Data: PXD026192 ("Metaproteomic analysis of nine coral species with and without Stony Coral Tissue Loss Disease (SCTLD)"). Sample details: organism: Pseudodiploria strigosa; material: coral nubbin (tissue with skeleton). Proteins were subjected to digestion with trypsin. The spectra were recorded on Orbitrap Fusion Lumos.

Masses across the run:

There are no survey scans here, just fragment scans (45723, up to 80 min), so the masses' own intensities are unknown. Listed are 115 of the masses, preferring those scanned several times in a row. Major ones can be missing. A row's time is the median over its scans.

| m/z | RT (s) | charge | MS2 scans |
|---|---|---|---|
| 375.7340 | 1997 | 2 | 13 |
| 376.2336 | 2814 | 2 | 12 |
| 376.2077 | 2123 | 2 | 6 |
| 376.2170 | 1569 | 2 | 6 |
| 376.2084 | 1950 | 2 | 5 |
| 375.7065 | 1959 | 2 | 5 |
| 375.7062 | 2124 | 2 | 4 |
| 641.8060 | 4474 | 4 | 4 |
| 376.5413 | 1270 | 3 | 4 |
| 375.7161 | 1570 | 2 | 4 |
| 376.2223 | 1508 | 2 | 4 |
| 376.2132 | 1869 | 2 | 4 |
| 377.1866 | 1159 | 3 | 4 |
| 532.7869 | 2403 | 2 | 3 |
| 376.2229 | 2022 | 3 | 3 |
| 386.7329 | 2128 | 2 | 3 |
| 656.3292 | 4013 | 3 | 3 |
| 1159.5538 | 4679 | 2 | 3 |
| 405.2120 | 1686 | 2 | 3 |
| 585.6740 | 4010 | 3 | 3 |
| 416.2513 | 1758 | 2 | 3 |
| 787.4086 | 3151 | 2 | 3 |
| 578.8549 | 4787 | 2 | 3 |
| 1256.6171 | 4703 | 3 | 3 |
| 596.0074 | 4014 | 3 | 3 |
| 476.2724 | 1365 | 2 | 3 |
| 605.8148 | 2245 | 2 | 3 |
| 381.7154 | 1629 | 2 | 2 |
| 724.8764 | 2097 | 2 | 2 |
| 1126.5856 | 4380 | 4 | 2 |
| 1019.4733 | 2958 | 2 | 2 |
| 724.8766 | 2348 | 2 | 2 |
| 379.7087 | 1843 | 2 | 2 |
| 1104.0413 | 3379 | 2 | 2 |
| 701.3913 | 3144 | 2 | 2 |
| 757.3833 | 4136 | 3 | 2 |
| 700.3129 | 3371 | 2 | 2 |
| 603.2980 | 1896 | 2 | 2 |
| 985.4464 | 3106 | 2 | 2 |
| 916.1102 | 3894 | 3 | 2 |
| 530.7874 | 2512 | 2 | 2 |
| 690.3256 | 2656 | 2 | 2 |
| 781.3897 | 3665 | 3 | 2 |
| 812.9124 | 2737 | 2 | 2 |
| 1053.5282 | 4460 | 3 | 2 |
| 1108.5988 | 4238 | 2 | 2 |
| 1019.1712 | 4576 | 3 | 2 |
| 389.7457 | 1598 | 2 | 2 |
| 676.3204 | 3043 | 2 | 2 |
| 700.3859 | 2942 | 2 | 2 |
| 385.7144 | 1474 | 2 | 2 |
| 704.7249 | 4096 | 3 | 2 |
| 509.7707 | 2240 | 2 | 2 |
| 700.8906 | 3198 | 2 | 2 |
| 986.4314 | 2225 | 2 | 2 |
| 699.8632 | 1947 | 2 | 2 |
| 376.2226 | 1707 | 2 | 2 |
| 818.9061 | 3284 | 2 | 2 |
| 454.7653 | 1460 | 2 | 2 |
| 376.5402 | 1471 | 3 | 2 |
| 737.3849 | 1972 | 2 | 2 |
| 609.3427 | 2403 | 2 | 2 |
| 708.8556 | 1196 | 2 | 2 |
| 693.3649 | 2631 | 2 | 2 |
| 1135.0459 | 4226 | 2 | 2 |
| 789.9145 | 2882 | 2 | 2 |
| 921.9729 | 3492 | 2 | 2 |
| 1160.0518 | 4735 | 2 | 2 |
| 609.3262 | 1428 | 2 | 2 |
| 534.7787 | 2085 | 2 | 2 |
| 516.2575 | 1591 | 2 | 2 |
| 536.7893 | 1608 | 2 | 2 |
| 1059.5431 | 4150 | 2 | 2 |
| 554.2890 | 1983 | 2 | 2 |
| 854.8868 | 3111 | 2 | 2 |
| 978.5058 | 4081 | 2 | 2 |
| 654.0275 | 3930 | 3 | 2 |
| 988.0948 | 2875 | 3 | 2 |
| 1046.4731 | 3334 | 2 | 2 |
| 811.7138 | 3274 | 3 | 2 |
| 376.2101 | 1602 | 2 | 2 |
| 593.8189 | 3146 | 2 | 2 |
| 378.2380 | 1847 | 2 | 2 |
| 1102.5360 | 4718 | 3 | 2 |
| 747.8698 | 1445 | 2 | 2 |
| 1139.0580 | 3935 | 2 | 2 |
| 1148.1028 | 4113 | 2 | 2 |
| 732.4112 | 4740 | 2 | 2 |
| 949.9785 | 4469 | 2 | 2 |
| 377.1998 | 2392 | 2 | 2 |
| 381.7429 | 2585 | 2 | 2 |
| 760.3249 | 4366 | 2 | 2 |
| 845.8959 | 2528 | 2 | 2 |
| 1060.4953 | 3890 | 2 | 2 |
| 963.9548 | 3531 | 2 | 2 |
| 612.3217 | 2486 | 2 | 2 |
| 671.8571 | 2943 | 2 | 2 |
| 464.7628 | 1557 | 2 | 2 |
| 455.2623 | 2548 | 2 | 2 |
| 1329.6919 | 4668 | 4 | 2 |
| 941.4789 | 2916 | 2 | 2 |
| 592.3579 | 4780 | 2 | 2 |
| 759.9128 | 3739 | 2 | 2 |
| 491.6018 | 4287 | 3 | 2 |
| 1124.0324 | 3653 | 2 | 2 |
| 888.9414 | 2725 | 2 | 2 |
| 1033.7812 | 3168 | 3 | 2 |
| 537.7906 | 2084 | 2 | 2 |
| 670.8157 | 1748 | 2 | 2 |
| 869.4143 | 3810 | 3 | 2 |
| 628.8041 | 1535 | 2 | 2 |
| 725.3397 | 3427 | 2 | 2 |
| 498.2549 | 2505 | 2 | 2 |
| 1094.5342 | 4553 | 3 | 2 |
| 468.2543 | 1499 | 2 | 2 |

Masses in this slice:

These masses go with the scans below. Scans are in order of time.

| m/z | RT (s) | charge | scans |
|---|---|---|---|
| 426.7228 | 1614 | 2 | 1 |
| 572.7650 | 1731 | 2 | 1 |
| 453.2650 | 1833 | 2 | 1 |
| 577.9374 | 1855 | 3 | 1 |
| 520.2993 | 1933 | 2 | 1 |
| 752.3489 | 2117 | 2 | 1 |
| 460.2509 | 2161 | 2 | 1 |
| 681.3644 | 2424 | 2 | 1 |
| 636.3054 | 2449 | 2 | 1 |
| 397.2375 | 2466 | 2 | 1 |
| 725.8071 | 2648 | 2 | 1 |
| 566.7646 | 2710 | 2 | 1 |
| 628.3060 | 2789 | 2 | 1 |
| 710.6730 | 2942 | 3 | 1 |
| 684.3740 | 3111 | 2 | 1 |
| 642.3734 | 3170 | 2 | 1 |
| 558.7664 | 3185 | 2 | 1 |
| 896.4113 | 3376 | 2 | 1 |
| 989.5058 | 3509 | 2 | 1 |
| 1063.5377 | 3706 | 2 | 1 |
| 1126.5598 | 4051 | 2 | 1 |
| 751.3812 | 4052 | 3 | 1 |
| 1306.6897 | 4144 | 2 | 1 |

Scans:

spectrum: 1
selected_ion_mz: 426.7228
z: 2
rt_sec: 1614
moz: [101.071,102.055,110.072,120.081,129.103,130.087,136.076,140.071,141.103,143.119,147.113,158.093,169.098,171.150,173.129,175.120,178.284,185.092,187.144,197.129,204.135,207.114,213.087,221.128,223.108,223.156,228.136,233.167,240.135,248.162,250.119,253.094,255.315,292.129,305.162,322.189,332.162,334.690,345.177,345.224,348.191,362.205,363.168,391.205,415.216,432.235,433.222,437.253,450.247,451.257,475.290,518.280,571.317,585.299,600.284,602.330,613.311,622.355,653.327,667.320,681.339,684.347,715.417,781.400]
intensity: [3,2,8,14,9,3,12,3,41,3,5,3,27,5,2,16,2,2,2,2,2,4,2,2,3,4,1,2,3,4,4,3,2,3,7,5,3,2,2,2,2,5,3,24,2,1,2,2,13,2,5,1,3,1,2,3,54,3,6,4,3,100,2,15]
Best candidate: APAYQFR
Match probability: 0.99
Peaks accounted for:
mz,ion
101.071,imm(Q)
120.081,imm(F)
136.076,imm(Y)
141.103,a2
158.093,y1-NH3
169.098,b2
175.120,y1
240.135,b3
292.129,internal YQ
305.162,y2-NH3
322.189,y2
332.162,internal PAY
363.168,internal AYQ
391.205,y6^2
432.235,y3-H2O
433.222,y3-NH3
450.247,y3
613.311,y4
667.320,y5-NH3
684.347,y5
781.400,y6

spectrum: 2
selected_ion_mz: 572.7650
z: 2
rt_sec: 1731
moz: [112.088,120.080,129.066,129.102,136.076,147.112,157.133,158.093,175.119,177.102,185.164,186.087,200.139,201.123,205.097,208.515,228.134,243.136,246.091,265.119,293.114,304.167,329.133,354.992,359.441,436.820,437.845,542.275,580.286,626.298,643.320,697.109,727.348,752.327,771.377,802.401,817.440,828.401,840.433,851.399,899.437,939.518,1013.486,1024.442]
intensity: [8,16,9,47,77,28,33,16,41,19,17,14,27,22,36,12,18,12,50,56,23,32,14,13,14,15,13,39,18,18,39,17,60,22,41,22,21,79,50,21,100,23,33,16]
Best candidate: MNAGQTGFYR
Match probability: 0.99
Peaks accounted for:
mz,ion
112.088,imm(R-NH3)
120.080,imm(F)
129.066,internal AG
136.076,imm(Y)
158.093,y1-NH3
175.119,y1
177.102,internal GF-CO
186.087,internal NA
205.097,internal GF
246.091,b2
542.275,y4
626.298,y5-NH3
643.320,y5
771.377,y6
828.401,y7
899.437,y8
1013.486,y9

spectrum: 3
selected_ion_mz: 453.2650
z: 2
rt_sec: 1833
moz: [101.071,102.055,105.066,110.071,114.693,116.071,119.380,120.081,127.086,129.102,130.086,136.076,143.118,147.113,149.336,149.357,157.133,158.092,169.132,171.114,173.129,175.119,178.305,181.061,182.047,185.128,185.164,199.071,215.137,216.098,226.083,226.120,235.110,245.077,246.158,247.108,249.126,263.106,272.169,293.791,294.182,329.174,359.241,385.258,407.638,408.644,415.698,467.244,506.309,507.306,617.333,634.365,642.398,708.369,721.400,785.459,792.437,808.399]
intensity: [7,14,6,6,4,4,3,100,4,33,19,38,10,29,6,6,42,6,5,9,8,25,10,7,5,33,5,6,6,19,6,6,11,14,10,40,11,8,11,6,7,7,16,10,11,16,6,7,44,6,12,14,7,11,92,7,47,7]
Best candidate: LASQFIAR
Match probability: 0.99
Peaks accounted for:
mz,ion
101.071,imm(Q)
120.081,imm(F)
157.133,a2
158.092,y1-NH3
175.119,y1
185.128,b2
216.098,internal SQ
246.158,y2
359.241,y3
506.309,y4
634.365,y5
721.400,y6
792.437,y7

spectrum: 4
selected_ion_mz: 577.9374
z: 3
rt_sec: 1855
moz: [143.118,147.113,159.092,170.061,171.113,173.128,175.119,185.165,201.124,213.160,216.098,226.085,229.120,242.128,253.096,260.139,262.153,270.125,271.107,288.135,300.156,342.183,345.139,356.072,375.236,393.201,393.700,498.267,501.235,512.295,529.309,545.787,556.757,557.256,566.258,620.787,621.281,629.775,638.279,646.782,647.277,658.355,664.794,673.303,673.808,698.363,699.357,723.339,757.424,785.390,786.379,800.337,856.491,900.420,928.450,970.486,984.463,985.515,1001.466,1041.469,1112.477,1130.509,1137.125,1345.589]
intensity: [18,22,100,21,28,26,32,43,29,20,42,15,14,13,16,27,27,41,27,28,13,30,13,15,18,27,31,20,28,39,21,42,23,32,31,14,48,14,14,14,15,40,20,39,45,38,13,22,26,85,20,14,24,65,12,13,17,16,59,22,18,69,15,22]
Best candidate: WTVSQETDSGEHLSR
Match probability: 0.99
Peaks accounted for:
mz,ion
159.092,imm(W)
173.128,internal TV-CO
175.119,y1
201.124,internal TV
216.098,internal SQ
260.139,a2
262.153,y2
270.125,b2-H2O
288.135,b2
345.139,internal SQE
375.236,y3
393.201,y7^2
501.235,y9^2
512.295,y4
556.757,y10-H2O^2
620.787,y11-H2O^2
664.794,y12-NH3^2
673.303,y12^2
673.808,y12^2 isotope
698.363,y6
785.390,y7
900.420,y8
1001.466,y9
1130.509,y10
1345.589,y12

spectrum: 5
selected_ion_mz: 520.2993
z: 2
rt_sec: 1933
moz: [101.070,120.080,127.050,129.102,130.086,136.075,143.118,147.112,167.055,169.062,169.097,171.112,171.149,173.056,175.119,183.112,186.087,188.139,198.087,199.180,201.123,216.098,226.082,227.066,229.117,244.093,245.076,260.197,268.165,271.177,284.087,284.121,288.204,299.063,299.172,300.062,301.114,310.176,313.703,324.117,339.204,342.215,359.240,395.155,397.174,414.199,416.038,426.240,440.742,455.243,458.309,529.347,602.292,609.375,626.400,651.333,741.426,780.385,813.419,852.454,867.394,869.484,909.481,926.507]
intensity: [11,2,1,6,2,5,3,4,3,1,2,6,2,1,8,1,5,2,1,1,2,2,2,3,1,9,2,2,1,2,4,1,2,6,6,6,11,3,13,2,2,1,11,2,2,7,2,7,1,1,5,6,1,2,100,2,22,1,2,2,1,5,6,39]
Best candidate: IGENPAVALR
Match probability: 0.99
Peaks accounted for:
mz,ion
143.118,a2
169.097,internal PA
171.112,b2
175.119,y1
216.098,internal EN-CO
226.082,internal EN-H2O
244.093,internal EN
268.165,internal PAV
271.177,y2-NH3
288.204,y2
301.114,internal GEN
313.703,y6^2
339.204,internal PAVA
342.215,y3-NH3
359.240,y3
397.174,b4-NH3
414.199,b4
426.240,y8-H2O^2
455.243,y9-NH3^2
458.309,y4
529.347,y5
609.375,y6-NH3
626.400,y6
852.454,y8-NH3
869.484,y8
909.481,y9-NH3
926.507,y9

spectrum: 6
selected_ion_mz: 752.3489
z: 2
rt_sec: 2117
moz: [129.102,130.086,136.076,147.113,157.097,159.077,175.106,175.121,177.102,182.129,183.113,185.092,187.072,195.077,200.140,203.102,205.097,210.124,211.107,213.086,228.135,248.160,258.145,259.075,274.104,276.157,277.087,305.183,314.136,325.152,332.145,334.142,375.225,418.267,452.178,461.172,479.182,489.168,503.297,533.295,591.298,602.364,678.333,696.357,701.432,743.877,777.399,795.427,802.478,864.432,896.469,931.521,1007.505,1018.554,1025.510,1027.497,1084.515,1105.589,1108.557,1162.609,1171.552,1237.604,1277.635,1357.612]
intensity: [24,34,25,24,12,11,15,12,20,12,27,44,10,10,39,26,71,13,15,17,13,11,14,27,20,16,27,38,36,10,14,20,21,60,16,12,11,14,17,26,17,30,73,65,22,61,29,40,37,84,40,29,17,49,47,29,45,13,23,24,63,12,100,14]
Best candidate: TTEM[+15.9949]ETVYDLGTK
Match probability: 0.99
Peaks accounted for:
mz,ion
129.102,y1-H2O
130.086,y1-NH3
136.076,imm(Y)
147.113,y1
175.106,a2
185.092,b2-H2O
203.102,b2
248.160,y2
305.183,y3
314.136,b3-H2O
332.145,b3
418.267,y4
461.172,b4-H2O
479.182,b4
533.295,y5
696.357,y6
795.427,y7
896.469,y8
1007.505,y9-H2O
1025.510,y9
1108.557,y10-CH4SO
1237.604,y11-CH4SO

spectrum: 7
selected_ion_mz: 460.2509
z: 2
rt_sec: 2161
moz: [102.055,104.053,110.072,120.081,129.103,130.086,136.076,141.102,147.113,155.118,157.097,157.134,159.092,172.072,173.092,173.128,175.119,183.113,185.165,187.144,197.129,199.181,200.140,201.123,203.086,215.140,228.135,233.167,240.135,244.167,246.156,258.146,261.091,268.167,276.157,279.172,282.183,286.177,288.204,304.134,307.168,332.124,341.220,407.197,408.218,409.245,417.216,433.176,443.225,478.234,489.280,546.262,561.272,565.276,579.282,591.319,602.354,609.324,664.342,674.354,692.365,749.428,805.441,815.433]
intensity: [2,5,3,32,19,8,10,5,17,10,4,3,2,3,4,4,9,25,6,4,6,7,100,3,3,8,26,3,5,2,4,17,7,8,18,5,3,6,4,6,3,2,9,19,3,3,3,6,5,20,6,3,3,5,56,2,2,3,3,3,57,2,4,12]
Best candidate: NLITAMEK
Match probability: 0.99
Peaks accounted for:
mz,ion
102.055,imm(E)
104.053,imm(M)
129.103,y1-H2O
130.086,y1-NH3
147.113,y1
173.092,internal TA
187.144,internal IT-CO
197.129,internal IT-H2O
200.140,a2
203.086,internal AM
215.140,internal IT
228.135,b2
258.146,y2-H2O
261.091,internal ME
268.167,internal ITA-H2O
276.157,y2
286.177,internal ITA
304.134,internal TAM
341.220,b3
407.197,y3
417.216,internal ITAM
433.176,internal TAME
478.234,y4
561.272,y5-H2O
579.282,y5
674.354,y6-H2O
692.365,y6

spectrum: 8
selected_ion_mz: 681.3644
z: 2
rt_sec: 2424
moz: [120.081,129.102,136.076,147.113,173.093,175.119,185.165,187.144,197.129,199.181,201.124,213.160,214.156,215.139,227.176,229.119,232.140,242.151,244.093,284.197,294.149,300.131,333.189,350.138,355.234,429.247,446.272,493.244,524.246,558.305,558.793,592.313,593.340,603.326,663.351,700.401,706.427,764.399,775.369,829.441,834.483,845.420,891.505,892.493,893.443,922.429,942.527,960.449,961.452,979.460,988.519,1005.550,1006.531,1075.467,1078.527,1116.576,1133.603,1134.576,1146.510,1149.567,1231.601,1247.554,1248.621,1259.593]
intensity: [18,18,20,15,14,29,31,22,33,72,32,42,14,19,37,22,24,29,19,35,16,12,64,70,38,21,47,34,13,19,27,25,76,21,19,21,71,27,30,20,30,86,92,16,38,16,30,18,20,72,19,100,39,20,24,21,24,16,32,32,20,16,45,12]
Best candidate: INENGQLFITGR
Match probability: 0.99
Peaks accounted for:
mz,ion
120.081,imm(F)
175.119,y1
232.140,y2
300.131,internal NGQ
333.189,y3
429.247,y4-NH3
446.272,y4
558.793,y10-H2O^2
593.340,y5
706.427,y6
834.483,y7
891.505,y8
988.519,y9-NH3
1005.550,y9
1116.576,y10-H2O
1231.601,y11-NH3

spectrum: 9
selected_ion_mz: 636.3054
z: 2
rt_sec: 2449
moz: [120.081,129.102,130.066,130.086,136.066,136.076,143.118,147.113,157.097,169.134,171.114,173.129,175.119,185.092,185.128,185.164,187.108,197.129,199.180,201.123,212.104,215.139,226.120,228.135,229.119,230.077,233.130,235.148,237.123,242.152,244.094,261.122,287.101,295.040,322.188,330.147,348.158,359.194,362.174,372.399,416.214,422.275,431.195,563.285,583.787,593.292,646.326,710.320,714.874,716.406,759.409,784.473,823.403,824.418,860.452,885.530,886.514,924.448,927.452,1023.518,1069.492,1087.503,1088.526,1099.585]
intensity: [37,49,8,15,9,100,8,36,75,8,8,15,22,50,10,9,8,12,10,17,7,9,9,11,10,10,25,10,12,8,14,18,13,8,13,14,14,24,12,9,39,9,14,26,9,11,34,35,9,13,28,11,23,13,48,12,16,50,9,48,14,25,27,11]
Best candidate: SPYTIM[+15.9949]FGPDK
Match probability: 0.99
Peaks accounted for:
mz,ion
120.081,imm(F)
129.102,y1-H2O
130.086,y1-NH3
136.076,imm(Y)
147.113,y1
157.097,a2
185.092,b2
197.129,internal TI-H2O
215.139,internal TI
233.130,internal PY-CO
261.122,internal PY
330.147,b3-H2O
348.158,b3
359.194,y3
362.174,internal PYT
416.214,y4
431.195,b4-H2O
563.285,y5
583.787,y10-H2O^2
710.320,y6
759.409,y7-CH4SO
823.403,y7
860.452,y8-CH4SO
924.448,y8
1023.518,y9-CH4SO
1069.492,y9-H2O
1087.503,y9

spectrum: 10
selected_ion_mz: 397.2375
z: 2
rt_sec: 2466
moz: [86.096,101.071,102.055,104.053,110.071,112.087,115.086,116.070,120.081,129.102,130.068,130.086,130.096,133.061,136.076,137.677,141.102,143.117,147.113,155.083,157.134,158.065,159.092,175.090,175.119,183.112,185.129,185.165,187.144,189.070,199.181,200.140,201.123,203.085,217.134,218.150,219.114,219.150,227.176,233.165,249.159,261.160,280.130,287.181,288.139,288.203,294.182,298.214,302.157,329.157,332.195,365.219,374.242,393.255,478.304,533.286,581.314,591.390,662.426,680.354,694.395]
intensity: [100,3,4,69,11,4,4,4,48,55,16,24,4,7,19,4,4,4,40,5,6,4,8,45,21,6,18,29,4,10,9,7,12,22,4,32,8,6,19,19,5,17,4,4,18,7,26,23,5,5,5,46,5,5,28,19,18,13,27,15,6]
Best candidate: MAILFAK
Match probability: 0.99
Peaks accounted for:
mz,ion
86.096,imm(L/I)
104.053,imm(M)
120.081,imm(F)
129.102,y1-H2O
130.086,y1-NH3
147.113,y1
157.134,internal AI-CO
175.090,a2
185.129,internal AI
199.181,internal IL-CO
200.140,y2-H2O
201.123,y2-NH3
203.085,b2
218.150,y2
219.114,internal FA
227.176,internal IL
233.165,internal LF-CO
261.160,internal LF
298.214,internal AIL
332.195,internal LFA
365.219,y3
374.242,internal ILF
478.304,y4
591.390,y5
662.426,y6

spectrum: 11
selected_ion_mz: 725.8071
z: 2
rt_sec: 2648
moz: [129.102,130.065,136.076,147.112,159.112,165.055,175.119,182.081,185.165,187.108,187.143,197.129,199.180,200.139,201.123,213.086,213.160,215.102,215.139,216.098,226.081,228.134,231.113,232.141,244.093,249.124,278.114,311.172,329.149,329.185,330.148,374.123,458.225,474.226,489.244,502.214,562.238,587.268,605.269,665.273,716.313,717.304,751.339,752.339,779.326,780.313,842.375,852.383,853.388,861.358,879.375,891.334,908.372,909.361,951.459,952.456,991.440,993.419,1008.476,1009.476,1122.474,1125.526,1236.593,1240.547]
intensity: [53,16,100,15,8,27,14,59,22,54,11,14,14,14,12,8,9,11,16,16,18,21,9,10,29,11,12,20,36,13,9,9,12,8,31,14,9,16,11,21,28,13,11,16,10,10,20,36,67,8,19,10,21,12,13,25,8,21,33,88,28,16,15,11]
Best candidate: DVKDEEYNEFY
Match probability: 0.99
Peaks accounted for:
mz,ion
136.076,imm(Y)
182.081,y1
187.108,a2
215.102,b2
329.149,y2
374.123,internal DEE
458.225,b4
502.214,internal KDEE
587.268,b5
716.313,b6
861.358,b7-H2O
879.375,b7
993.419,b8

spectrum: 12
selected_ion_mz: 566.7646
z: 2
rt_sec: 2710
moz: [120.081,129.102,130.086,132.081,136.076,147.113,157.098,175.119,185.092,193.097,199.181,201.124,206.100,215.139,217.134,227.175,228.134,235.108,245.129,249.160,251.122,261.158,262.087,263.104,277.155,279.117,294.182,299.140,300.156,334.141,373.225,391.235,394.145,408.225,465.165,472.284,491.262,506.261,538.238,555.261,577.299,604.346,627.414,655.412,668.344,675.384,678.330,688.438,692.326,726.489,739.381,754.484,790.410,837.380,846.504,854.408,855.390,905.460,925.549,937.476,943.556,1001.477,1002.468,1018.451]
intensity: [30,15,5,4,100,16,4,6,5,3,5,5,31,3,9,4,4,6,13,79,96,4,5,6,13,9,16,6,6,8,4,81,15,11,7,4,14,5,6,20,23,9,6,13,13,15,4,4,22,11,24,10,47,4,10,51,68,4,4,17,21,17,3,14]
Best candidate: MFDAIM[+15.9949]NFK
Match probability: 0.99
Peaks accounted for:
mz,ion
120.081,imm(F)
129.102,y1-H2O
130.086,y1-NH3
147.113,y1
251.122,a2
277.155,y2-NH3
279.117,b2
294.182,y2
300.156,internal DAI
334.141,internal FDA
394.145,b3
408.225,y3
491.262,y4-CH4SO
538.238,y4-NH3
555.261,y4
604.346,y5-CH4SO
668.344,y5
675.384,y6-CH4SO
739.381,y6
790.410,y7-CH4SO
837.380,y7-NH3
854.408,y7
937.476,y8-CH4SO
1001.477,y8

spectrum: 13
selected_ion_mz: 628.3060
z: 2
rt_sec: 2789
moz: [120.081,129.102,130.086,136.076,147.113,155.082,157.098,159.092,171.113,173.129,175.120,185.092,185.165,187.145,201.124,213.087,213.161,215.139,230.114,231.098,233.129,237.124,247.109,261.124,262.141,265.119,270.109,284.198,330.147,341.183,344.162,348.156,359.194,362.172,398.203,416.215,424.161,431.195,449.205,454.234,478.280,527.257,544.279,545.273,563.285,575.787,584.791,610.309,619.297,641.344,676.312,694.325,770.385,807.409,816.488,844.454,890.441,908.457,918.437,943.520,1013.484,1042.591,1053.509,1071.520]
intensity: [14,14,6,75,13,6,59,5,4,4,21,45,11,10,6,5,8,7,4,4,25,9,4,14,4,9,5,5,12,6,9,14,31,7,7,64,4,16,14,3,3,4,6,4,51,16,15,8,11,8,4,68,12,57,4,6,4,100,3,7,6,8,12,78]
Compared with scan 9, this peptide measures about 16.00 Da lighter. Recurring here: scan 9's b2, b3, y1, y3, y4 and y5. Shifted by that mass: scan 9's y6 to 694.325, y7 to 807.409, y8 to 908.457, y9 to 1071.520.
Best candidate: SPYTIMFGPDK
Match probability: 0.99
Peaks accounted for:
mz,ion
120.081,imm(F)
129.102,y1-H2O
130.086,y1-NH3
136.076,imm(Y)
147.113,y1
155.082,internal GP
157.098,a2
185.092,b2
187.145,internal TI-CO
213.087,internal PD
215.139,internal TI
233.129,internal PY-CO
237.124,internal YT-CO
247.109,internal YT-H2O
261.124,internal PY
262.141,y2
265.119,internal YT
270.109,internal GPD
330.147,b3-H2O
341.183,y3-H2O
344.162,internal PYT-H2O
348.156,b3
359.194,y3
362.172,internal PYT
398.203,y4-H2O
416.215,y4
431.195,b4-H2O
449.205,b4
527.257,y9-H2O^2
544.279,b5-H2O
545.273,y5-H2O
563.285,y5
575.787,y10-H2O^2
584.791,y10^2
619.297,parent-H2O^2
676.312,y6-H2O
694.325,y6
807.409,y7
890.441,y8-H2O
908.457,y8
1053.509,y9-H2O
1071.520,y9

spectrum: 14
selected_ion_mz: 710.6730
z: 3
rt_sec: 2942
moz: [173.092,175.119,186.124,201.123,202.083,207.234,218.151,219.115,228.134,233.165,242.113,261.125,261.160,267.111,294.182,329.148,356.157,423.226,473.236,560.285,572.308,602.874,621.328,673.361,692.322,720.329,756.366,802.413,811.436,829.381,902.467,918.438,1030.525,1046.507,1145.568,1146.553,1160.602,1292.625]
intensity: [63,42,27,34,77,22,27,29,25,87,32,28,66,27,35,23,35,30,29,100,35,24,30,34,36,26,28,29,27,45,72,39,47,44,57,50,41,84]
Best candidate: ATSNVFAM[+15.9949]FDQTQIHEFK
Match probability: 0.99
Peaks accounted for:
mz,ion
173.092,b2
202.083,internal SN
219.115,internal FA
242.113,b3-H2O
294.182,y2
356.157,b4-H2O
423.226,y3
473.236,b5
560.285,y4
673.361,y5
720.329,y11^2
829.381,y13^2
902.467,y7
1030.525,y8
1145.568,y9
1292.625,y10

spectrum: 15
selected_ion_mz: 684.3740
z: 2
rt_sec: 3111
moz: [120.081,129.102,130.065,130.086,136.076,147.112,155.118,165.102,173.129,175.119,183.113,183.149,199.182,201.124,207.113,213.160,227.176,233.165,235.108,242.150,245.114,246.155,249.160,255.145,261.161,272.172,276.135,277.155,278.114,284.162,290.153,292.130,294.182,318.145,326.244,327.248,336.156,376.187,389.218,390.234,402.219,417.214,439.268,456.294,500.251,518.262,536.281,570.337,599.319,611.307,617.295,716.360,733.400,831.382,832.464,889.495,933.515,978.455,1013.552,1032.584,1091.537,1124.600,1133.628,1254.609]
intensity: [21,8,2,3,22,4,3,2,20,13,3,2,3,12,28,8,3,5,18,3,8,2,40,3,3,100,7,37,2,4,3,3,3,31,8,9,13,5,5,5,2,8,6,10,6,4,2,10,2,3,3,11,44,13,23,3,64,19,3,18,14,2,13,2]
Best candidate: SFTVTVYNPIAR
Match probability: 0.99
Peaks accounted for:
mz,ion
120.081,imm(F)
136.076,imm(Y)
173.129,internal TV-CO
175.119,y1
183.113,internal TV-H2O
201.124,internal TV
207.113,a2
235.108,b2
246.155,y2
278.114,internal YN
318.145,b3-H2O
336.156,b3
417.214,b4-H2O
439.268,y4-NH3
456.294,y4
518.262,b5-H2O
570.337,y5
733.400,y6
832.464,y7
933.515,y8
1032.584,y9
1133.628,y10
Further peaks fit a co-eluting peptide: IYIFDVETDPR/2 at m/z 684.35, with y2 272.172, b2 277.155, y6 716.360, y7 831.382, y8 978.455, y9 1091.537, y10 1254.609

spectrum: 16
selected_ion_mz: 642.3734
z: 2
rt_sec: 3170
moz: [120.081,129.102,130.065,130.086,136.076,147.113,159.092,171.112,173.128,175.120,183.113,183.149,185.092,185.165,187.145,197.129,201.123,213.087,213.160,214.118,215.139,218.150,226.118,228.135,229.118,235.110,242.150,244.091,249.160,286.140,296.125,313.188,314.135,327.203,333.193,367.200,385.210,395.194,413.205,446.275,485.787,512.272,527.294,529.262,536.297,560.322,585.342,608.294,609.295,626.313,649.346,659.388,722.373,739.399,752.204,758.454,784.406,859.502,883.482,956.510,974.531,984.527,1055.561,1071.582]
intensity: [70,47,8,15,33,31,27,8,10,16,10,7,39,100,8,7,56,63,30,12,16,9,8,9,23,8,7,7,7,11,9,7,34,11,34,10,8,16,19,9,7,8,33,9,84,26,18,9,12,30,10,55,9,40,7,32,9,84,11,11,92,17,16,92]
Best candidate: VLPDTVVNIWK
Match probability: 0.99
Peaks accounted for:
mz,ion
129.102,y1-H2O
130.086,y1-NH3
147.113,y1
159.092,imm(W)
173.128,internal TV-CO
183.113,internal TV-H2O
185.092,internal PD-CO
185.165,a2
201.123,internal TV
213.087,internal PD
213.160,b2
214.118,internal VN
228.135,internal NI
296.125,internal PDT-H2O
313.188,internal VVN
314.135,internal PDT
327.203,internal VNI
333.193,y2
413.205,internal PDTV
446.275,y3
512.272,internal PDTVV
527.294,y9-H2O^2
536.297,y9^2
560.322,y4
626.313,internal PDTVVN
659.388,y5
758.454,y6
859.502,y7
956.510,y8-H2O
974.531,y8
1071.582,y9

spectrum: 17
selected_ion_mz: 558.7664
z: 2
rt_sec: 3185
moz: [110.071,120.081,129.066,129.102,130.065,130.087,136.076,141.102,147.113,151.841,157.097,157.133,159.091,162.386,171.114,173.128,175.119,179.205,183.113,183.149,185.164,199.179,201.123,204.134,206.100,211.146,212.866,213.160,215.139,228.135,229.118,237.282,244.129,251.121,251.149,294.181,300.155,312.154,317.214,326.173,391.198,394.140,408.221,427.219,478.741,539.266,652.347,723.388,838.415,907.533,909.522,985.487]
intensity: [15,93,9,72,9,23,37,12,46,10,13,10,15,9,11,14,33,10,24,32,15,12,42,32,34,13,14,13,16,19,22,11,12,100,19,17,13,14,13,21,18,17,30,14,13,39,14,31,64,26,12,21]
Compared with scan 12, the neutral mass is about 16.00 Da lighter. Recurring here: that scan's b3, y1, y2 and y3. Shifted by that mass: that scan's y4 to 539.266, y5 to 652.347, y6 to 723.388, y7 to 838.415, y8 to 985.487.
Best candidate: MFDAIMNFK
Match probability: 0.99
Peaks accounted for:
mz,ion
120.081,imm(F)
129.102,y1-H2O
130.087,y1-NH3
147.113,y1
251.121,a2
294.181,y2
300.155,internal DAI
391.198,y3-NH3
394.140,b3
408.221,y3
539.266,y4
652.347,y5
723.388,y6
838.415,y7
985.487,y8

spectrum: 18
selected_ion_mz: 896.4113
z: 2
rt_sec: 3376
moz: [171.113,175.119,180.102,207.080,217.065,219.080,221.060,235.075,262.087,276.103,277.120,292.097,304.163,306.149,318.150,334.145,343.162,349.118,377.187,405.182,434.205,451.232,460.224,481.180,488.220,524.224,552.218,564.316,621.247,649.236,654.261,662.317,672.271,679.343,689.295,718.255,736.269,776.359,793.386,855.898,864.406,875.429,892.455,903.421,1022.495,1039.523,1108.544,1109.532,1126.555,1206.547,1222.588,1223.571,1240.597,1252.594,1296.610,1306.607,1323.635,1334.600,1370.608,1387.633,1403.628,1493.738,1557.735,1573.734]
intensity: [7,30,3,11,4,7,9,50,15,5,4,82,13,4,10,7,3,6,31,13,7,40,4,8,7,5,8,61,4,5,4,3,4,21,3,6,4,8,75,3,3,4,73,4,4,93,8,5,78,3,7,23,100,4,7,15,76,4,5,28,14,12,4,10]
Best candidate: GM[+15.9949]SIM[+15.9949]NSFVNDLFER
Match probability: 0.99
Peaks accounted for:
mz,ion
175.119,y1
207.080,internal M[+15.9949]S-CO
217.065,internal M[+15.9949]S-H2O
235.075,internal M[+15.9949]S
262.087,internal M[+15.9949]N
277.120,internal FE
292.097,b3
304.163,y2
343.162,internal NDL
349.118,internal M[+15.9949]NS
377.187,a4
405.182,b4
434.205,y3-NH3
451.232,y3
488.220,b5-CH4SO
524.224,a5
552.218,b5
564.316,y4
649.236,b6-NH3
662.317,y5-NH3
679.343,y5
689.295,b7-CH4SO
736.269,b7-NH3
776.359,y6-NH3
793.386,y6
864.406,parent-CH4SO^2
875.429,y7-NH3
892.455,y7
1022.495,y8-NH3
1039.523,y8
1108.544,y9-H2O
1109.532,y9-NH3
1126.555,y9
1222.588,y10-H2O
1223.571,y10-NH3
1240.597,y10
1323.635,y11-CH4SO
1370.608,y11-NH3
1387.633,y11

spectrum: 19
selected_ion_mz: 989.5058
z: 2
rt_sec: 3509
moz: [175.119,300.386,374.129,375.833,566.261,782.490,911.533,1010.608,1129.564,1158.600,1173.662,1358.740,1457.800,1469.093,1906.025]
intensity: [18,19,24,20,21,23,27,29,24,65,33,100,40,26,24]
Best candidate: SGNDFVGQYVELGPVQLR
Match probability: 0.90
Peaks accounted for:
mz,ion
175.119,y1
374.129,b4
782.490,y7
911.533,y8
1010.608,y9
1173.662,y10
1358.740,y12
1457.800,y13

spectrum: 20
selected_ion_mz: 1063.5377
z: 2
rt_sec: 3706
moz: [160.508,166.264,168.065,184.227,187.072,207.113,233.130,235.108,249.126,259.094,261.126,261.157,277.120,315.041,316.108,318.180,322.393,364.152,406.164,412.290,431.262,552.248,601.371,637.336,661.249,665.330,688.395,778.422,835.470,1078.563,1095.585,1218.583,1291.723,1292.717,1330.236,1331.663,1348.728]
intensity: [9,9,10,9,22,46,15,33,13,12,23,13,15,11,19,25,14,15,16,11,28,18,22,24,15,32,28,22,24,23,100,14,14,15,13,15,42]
Best candidate: SFEEGEVGPVPYFSGIINGK
Match probability: 0.90
Peaks accounted for:
mz,ion
187.072,internal EG
207.113,a2
233.130,internal PY-CO
235.108,b2
249.126,internal FE-CO
259.094,internal EE
261.126,internal PY
277.120,internal FE
318.180,y3
364.152,b3
406.164,internal FEE
431.262,y4
552.248,internal PYFSG
601.371,y6
661.249,b6-H2O
665.330,internal PYFSGI
688.395,y7
835.470,y8
1078.563,y10-NH3
1095.585,y10
1291.723,y12
1292.717,y12 isotope
1348.728,y13

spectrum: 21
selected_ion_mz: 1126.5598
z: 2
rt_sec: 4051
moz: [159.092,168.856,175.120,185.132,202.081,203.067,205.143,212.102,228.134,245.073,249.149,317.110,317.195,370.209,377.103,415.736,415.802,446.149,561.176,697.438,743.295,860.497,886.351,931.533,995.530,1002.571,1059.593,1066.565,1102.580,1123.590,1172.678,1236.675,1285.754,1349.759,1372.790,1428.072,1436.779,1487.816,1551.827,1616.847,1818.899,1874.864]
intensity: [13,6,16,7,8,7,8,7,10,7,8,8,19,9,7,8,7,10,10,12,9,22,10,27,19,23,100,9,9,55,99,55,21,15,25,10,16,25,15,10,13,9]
Best candidate: AAINSDEDSILGAAYAM[+15.9949]LIAAR
Match probability: 0.90
Peaks accounted for:
mz,ion
175.120,y1
317.110,internal NSD
317.195,y3
370.209,b4
446.149,internal NSDE
697.438,y7-CH4SO
860.497,y8-CH4SO
886.351,b9-NH3
931.533,y9-CH4SO
995.530,y9
1002.571,y10-CH4SO
1059.593,y11-CH4SO
1066.565,y10
1123.590,y11
1172.678,y12-CH4SO
1236.675,y12
1285.754,y13-CH4SO
1349.759,y13
1372.790,y14-CH4SO
1436.779,y14
1487.816,y15-CH4SO
1551.827,y15

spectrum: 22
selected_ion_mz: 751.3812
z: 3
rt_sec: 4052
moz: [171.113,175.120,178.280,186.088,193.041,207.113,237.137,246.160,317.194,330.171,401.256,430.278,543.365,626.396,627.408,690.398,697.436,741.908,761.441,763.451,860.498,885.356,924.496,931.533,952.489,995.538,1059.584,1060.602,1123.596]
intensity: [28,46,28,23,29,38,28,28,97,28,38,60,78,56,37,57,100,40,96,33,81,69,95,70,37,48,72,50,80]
The same neutral mass as scan 21, in a different charge state and at about the same time. Shared peaks include scan 21's y1, y3, y9 and y11.
Best candidate: AAINSDEDSILGAAYAM[+15.9949]LIAAR
Match probability: 0.90
Peaks accounted for:
mz,ion
171.113,internal LG
175.120,y1
246.160,y2
317.194,y3
430.278,y4
543.365,y5
626.396,y6-CH4SO
690.398,y6
697.436,y7-CH4SO
761.441,y7
860.498,y8-CH4SO
885.356,b9-H2O
924.496,y8
931.533,y9-CH4SO
995.538,y9
1123.596,y11

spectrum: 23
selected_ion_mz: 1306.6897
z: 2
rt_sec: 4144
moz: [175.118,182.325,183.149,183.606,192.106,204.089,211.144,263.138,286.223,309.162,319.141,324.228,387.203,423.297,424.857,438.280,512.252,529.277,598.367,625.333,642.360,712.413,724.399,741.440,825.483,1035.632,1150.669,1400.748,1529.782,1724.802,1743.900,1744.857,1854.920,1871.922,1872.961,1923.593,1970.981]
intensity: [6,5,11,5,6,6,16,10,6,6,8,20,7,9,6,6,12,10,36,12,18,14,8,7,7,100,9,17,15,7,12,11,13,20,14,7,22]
Best candidate: FGNPLLVQDVESYDPILNPVLNR
Match probability: 0.99
Peaks accounted for:
mz,ion
175.118,y1
183.149,internal PL-CO
211.144,internal PL
319.141,b3
324.228,internal PLL
423.297,internal PLLV
512.252,b5-NH3
529.277,b5
598.367,y5
625.333,b6-NH3
642.360,b6
712.413,y6
724.399,b7-NH3
741.440,b7
825.483,y7
1035.632,y9
1150.669,y10
1400.748,y12
1529.782,y13
1743.900,y15
1854.920,y16-NH3
1871.922,y16
1970.981,y17

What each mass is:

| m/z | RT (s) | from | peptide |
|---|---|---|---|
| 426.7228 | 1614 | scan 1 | APAYQFR |
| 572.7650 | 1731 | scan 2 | MNAGQTGFYR |
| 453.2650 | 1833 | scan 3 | LASQFIAR |
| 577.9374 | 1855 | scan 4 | WTVSQETDSGEHLSR |
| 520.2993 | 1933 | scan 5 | IGENPAVALR |
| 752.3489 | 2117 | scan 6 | TTEM[+15.9949]ETVYDLGTK |
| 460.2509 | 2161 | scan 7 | NLITAMEK |
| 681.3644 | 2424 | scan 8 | INENGQLFITGR |
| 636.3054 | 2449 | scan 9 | SPYTIM[+15.9949]FGPDK |
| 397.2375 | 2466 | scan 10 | MAILFAK |
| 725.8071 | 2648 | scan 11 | DVKDEEYNEFY |
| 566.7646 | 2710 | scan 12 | MFDAIM[+15.9949]NFK |
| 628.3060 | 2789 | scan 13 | SPYTIMFGPDK |
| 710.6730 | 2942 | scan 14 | ATSNVFAM[+15.9949]FDQTQIHEFK |
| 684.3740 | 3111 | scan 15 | SFTVTVYNPIAR |
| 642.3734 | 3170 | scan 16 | VLPDTVVNIWK |
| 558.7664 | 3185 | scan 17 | MFDAIMNFK |
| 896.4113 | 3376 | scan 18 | GM[+15.9949]SIM[+15.9949]NSFVNDLFER |
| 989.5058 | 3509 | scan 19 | SGNDFVGQYVELGPVQLR |
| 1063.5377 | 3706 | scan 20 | SFEEGEVGPVPYFSGIINGK |
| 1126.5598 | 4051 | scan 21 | AAINSDEDSILGAAYAM[+15.9949]LIAAR |
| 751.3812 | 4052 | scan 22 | AAINSDEDSILGAAYAM[+15.9949]LIAAR |
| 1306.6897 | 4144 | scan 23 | FGNPLLVQDVESYDPILNPVLNR |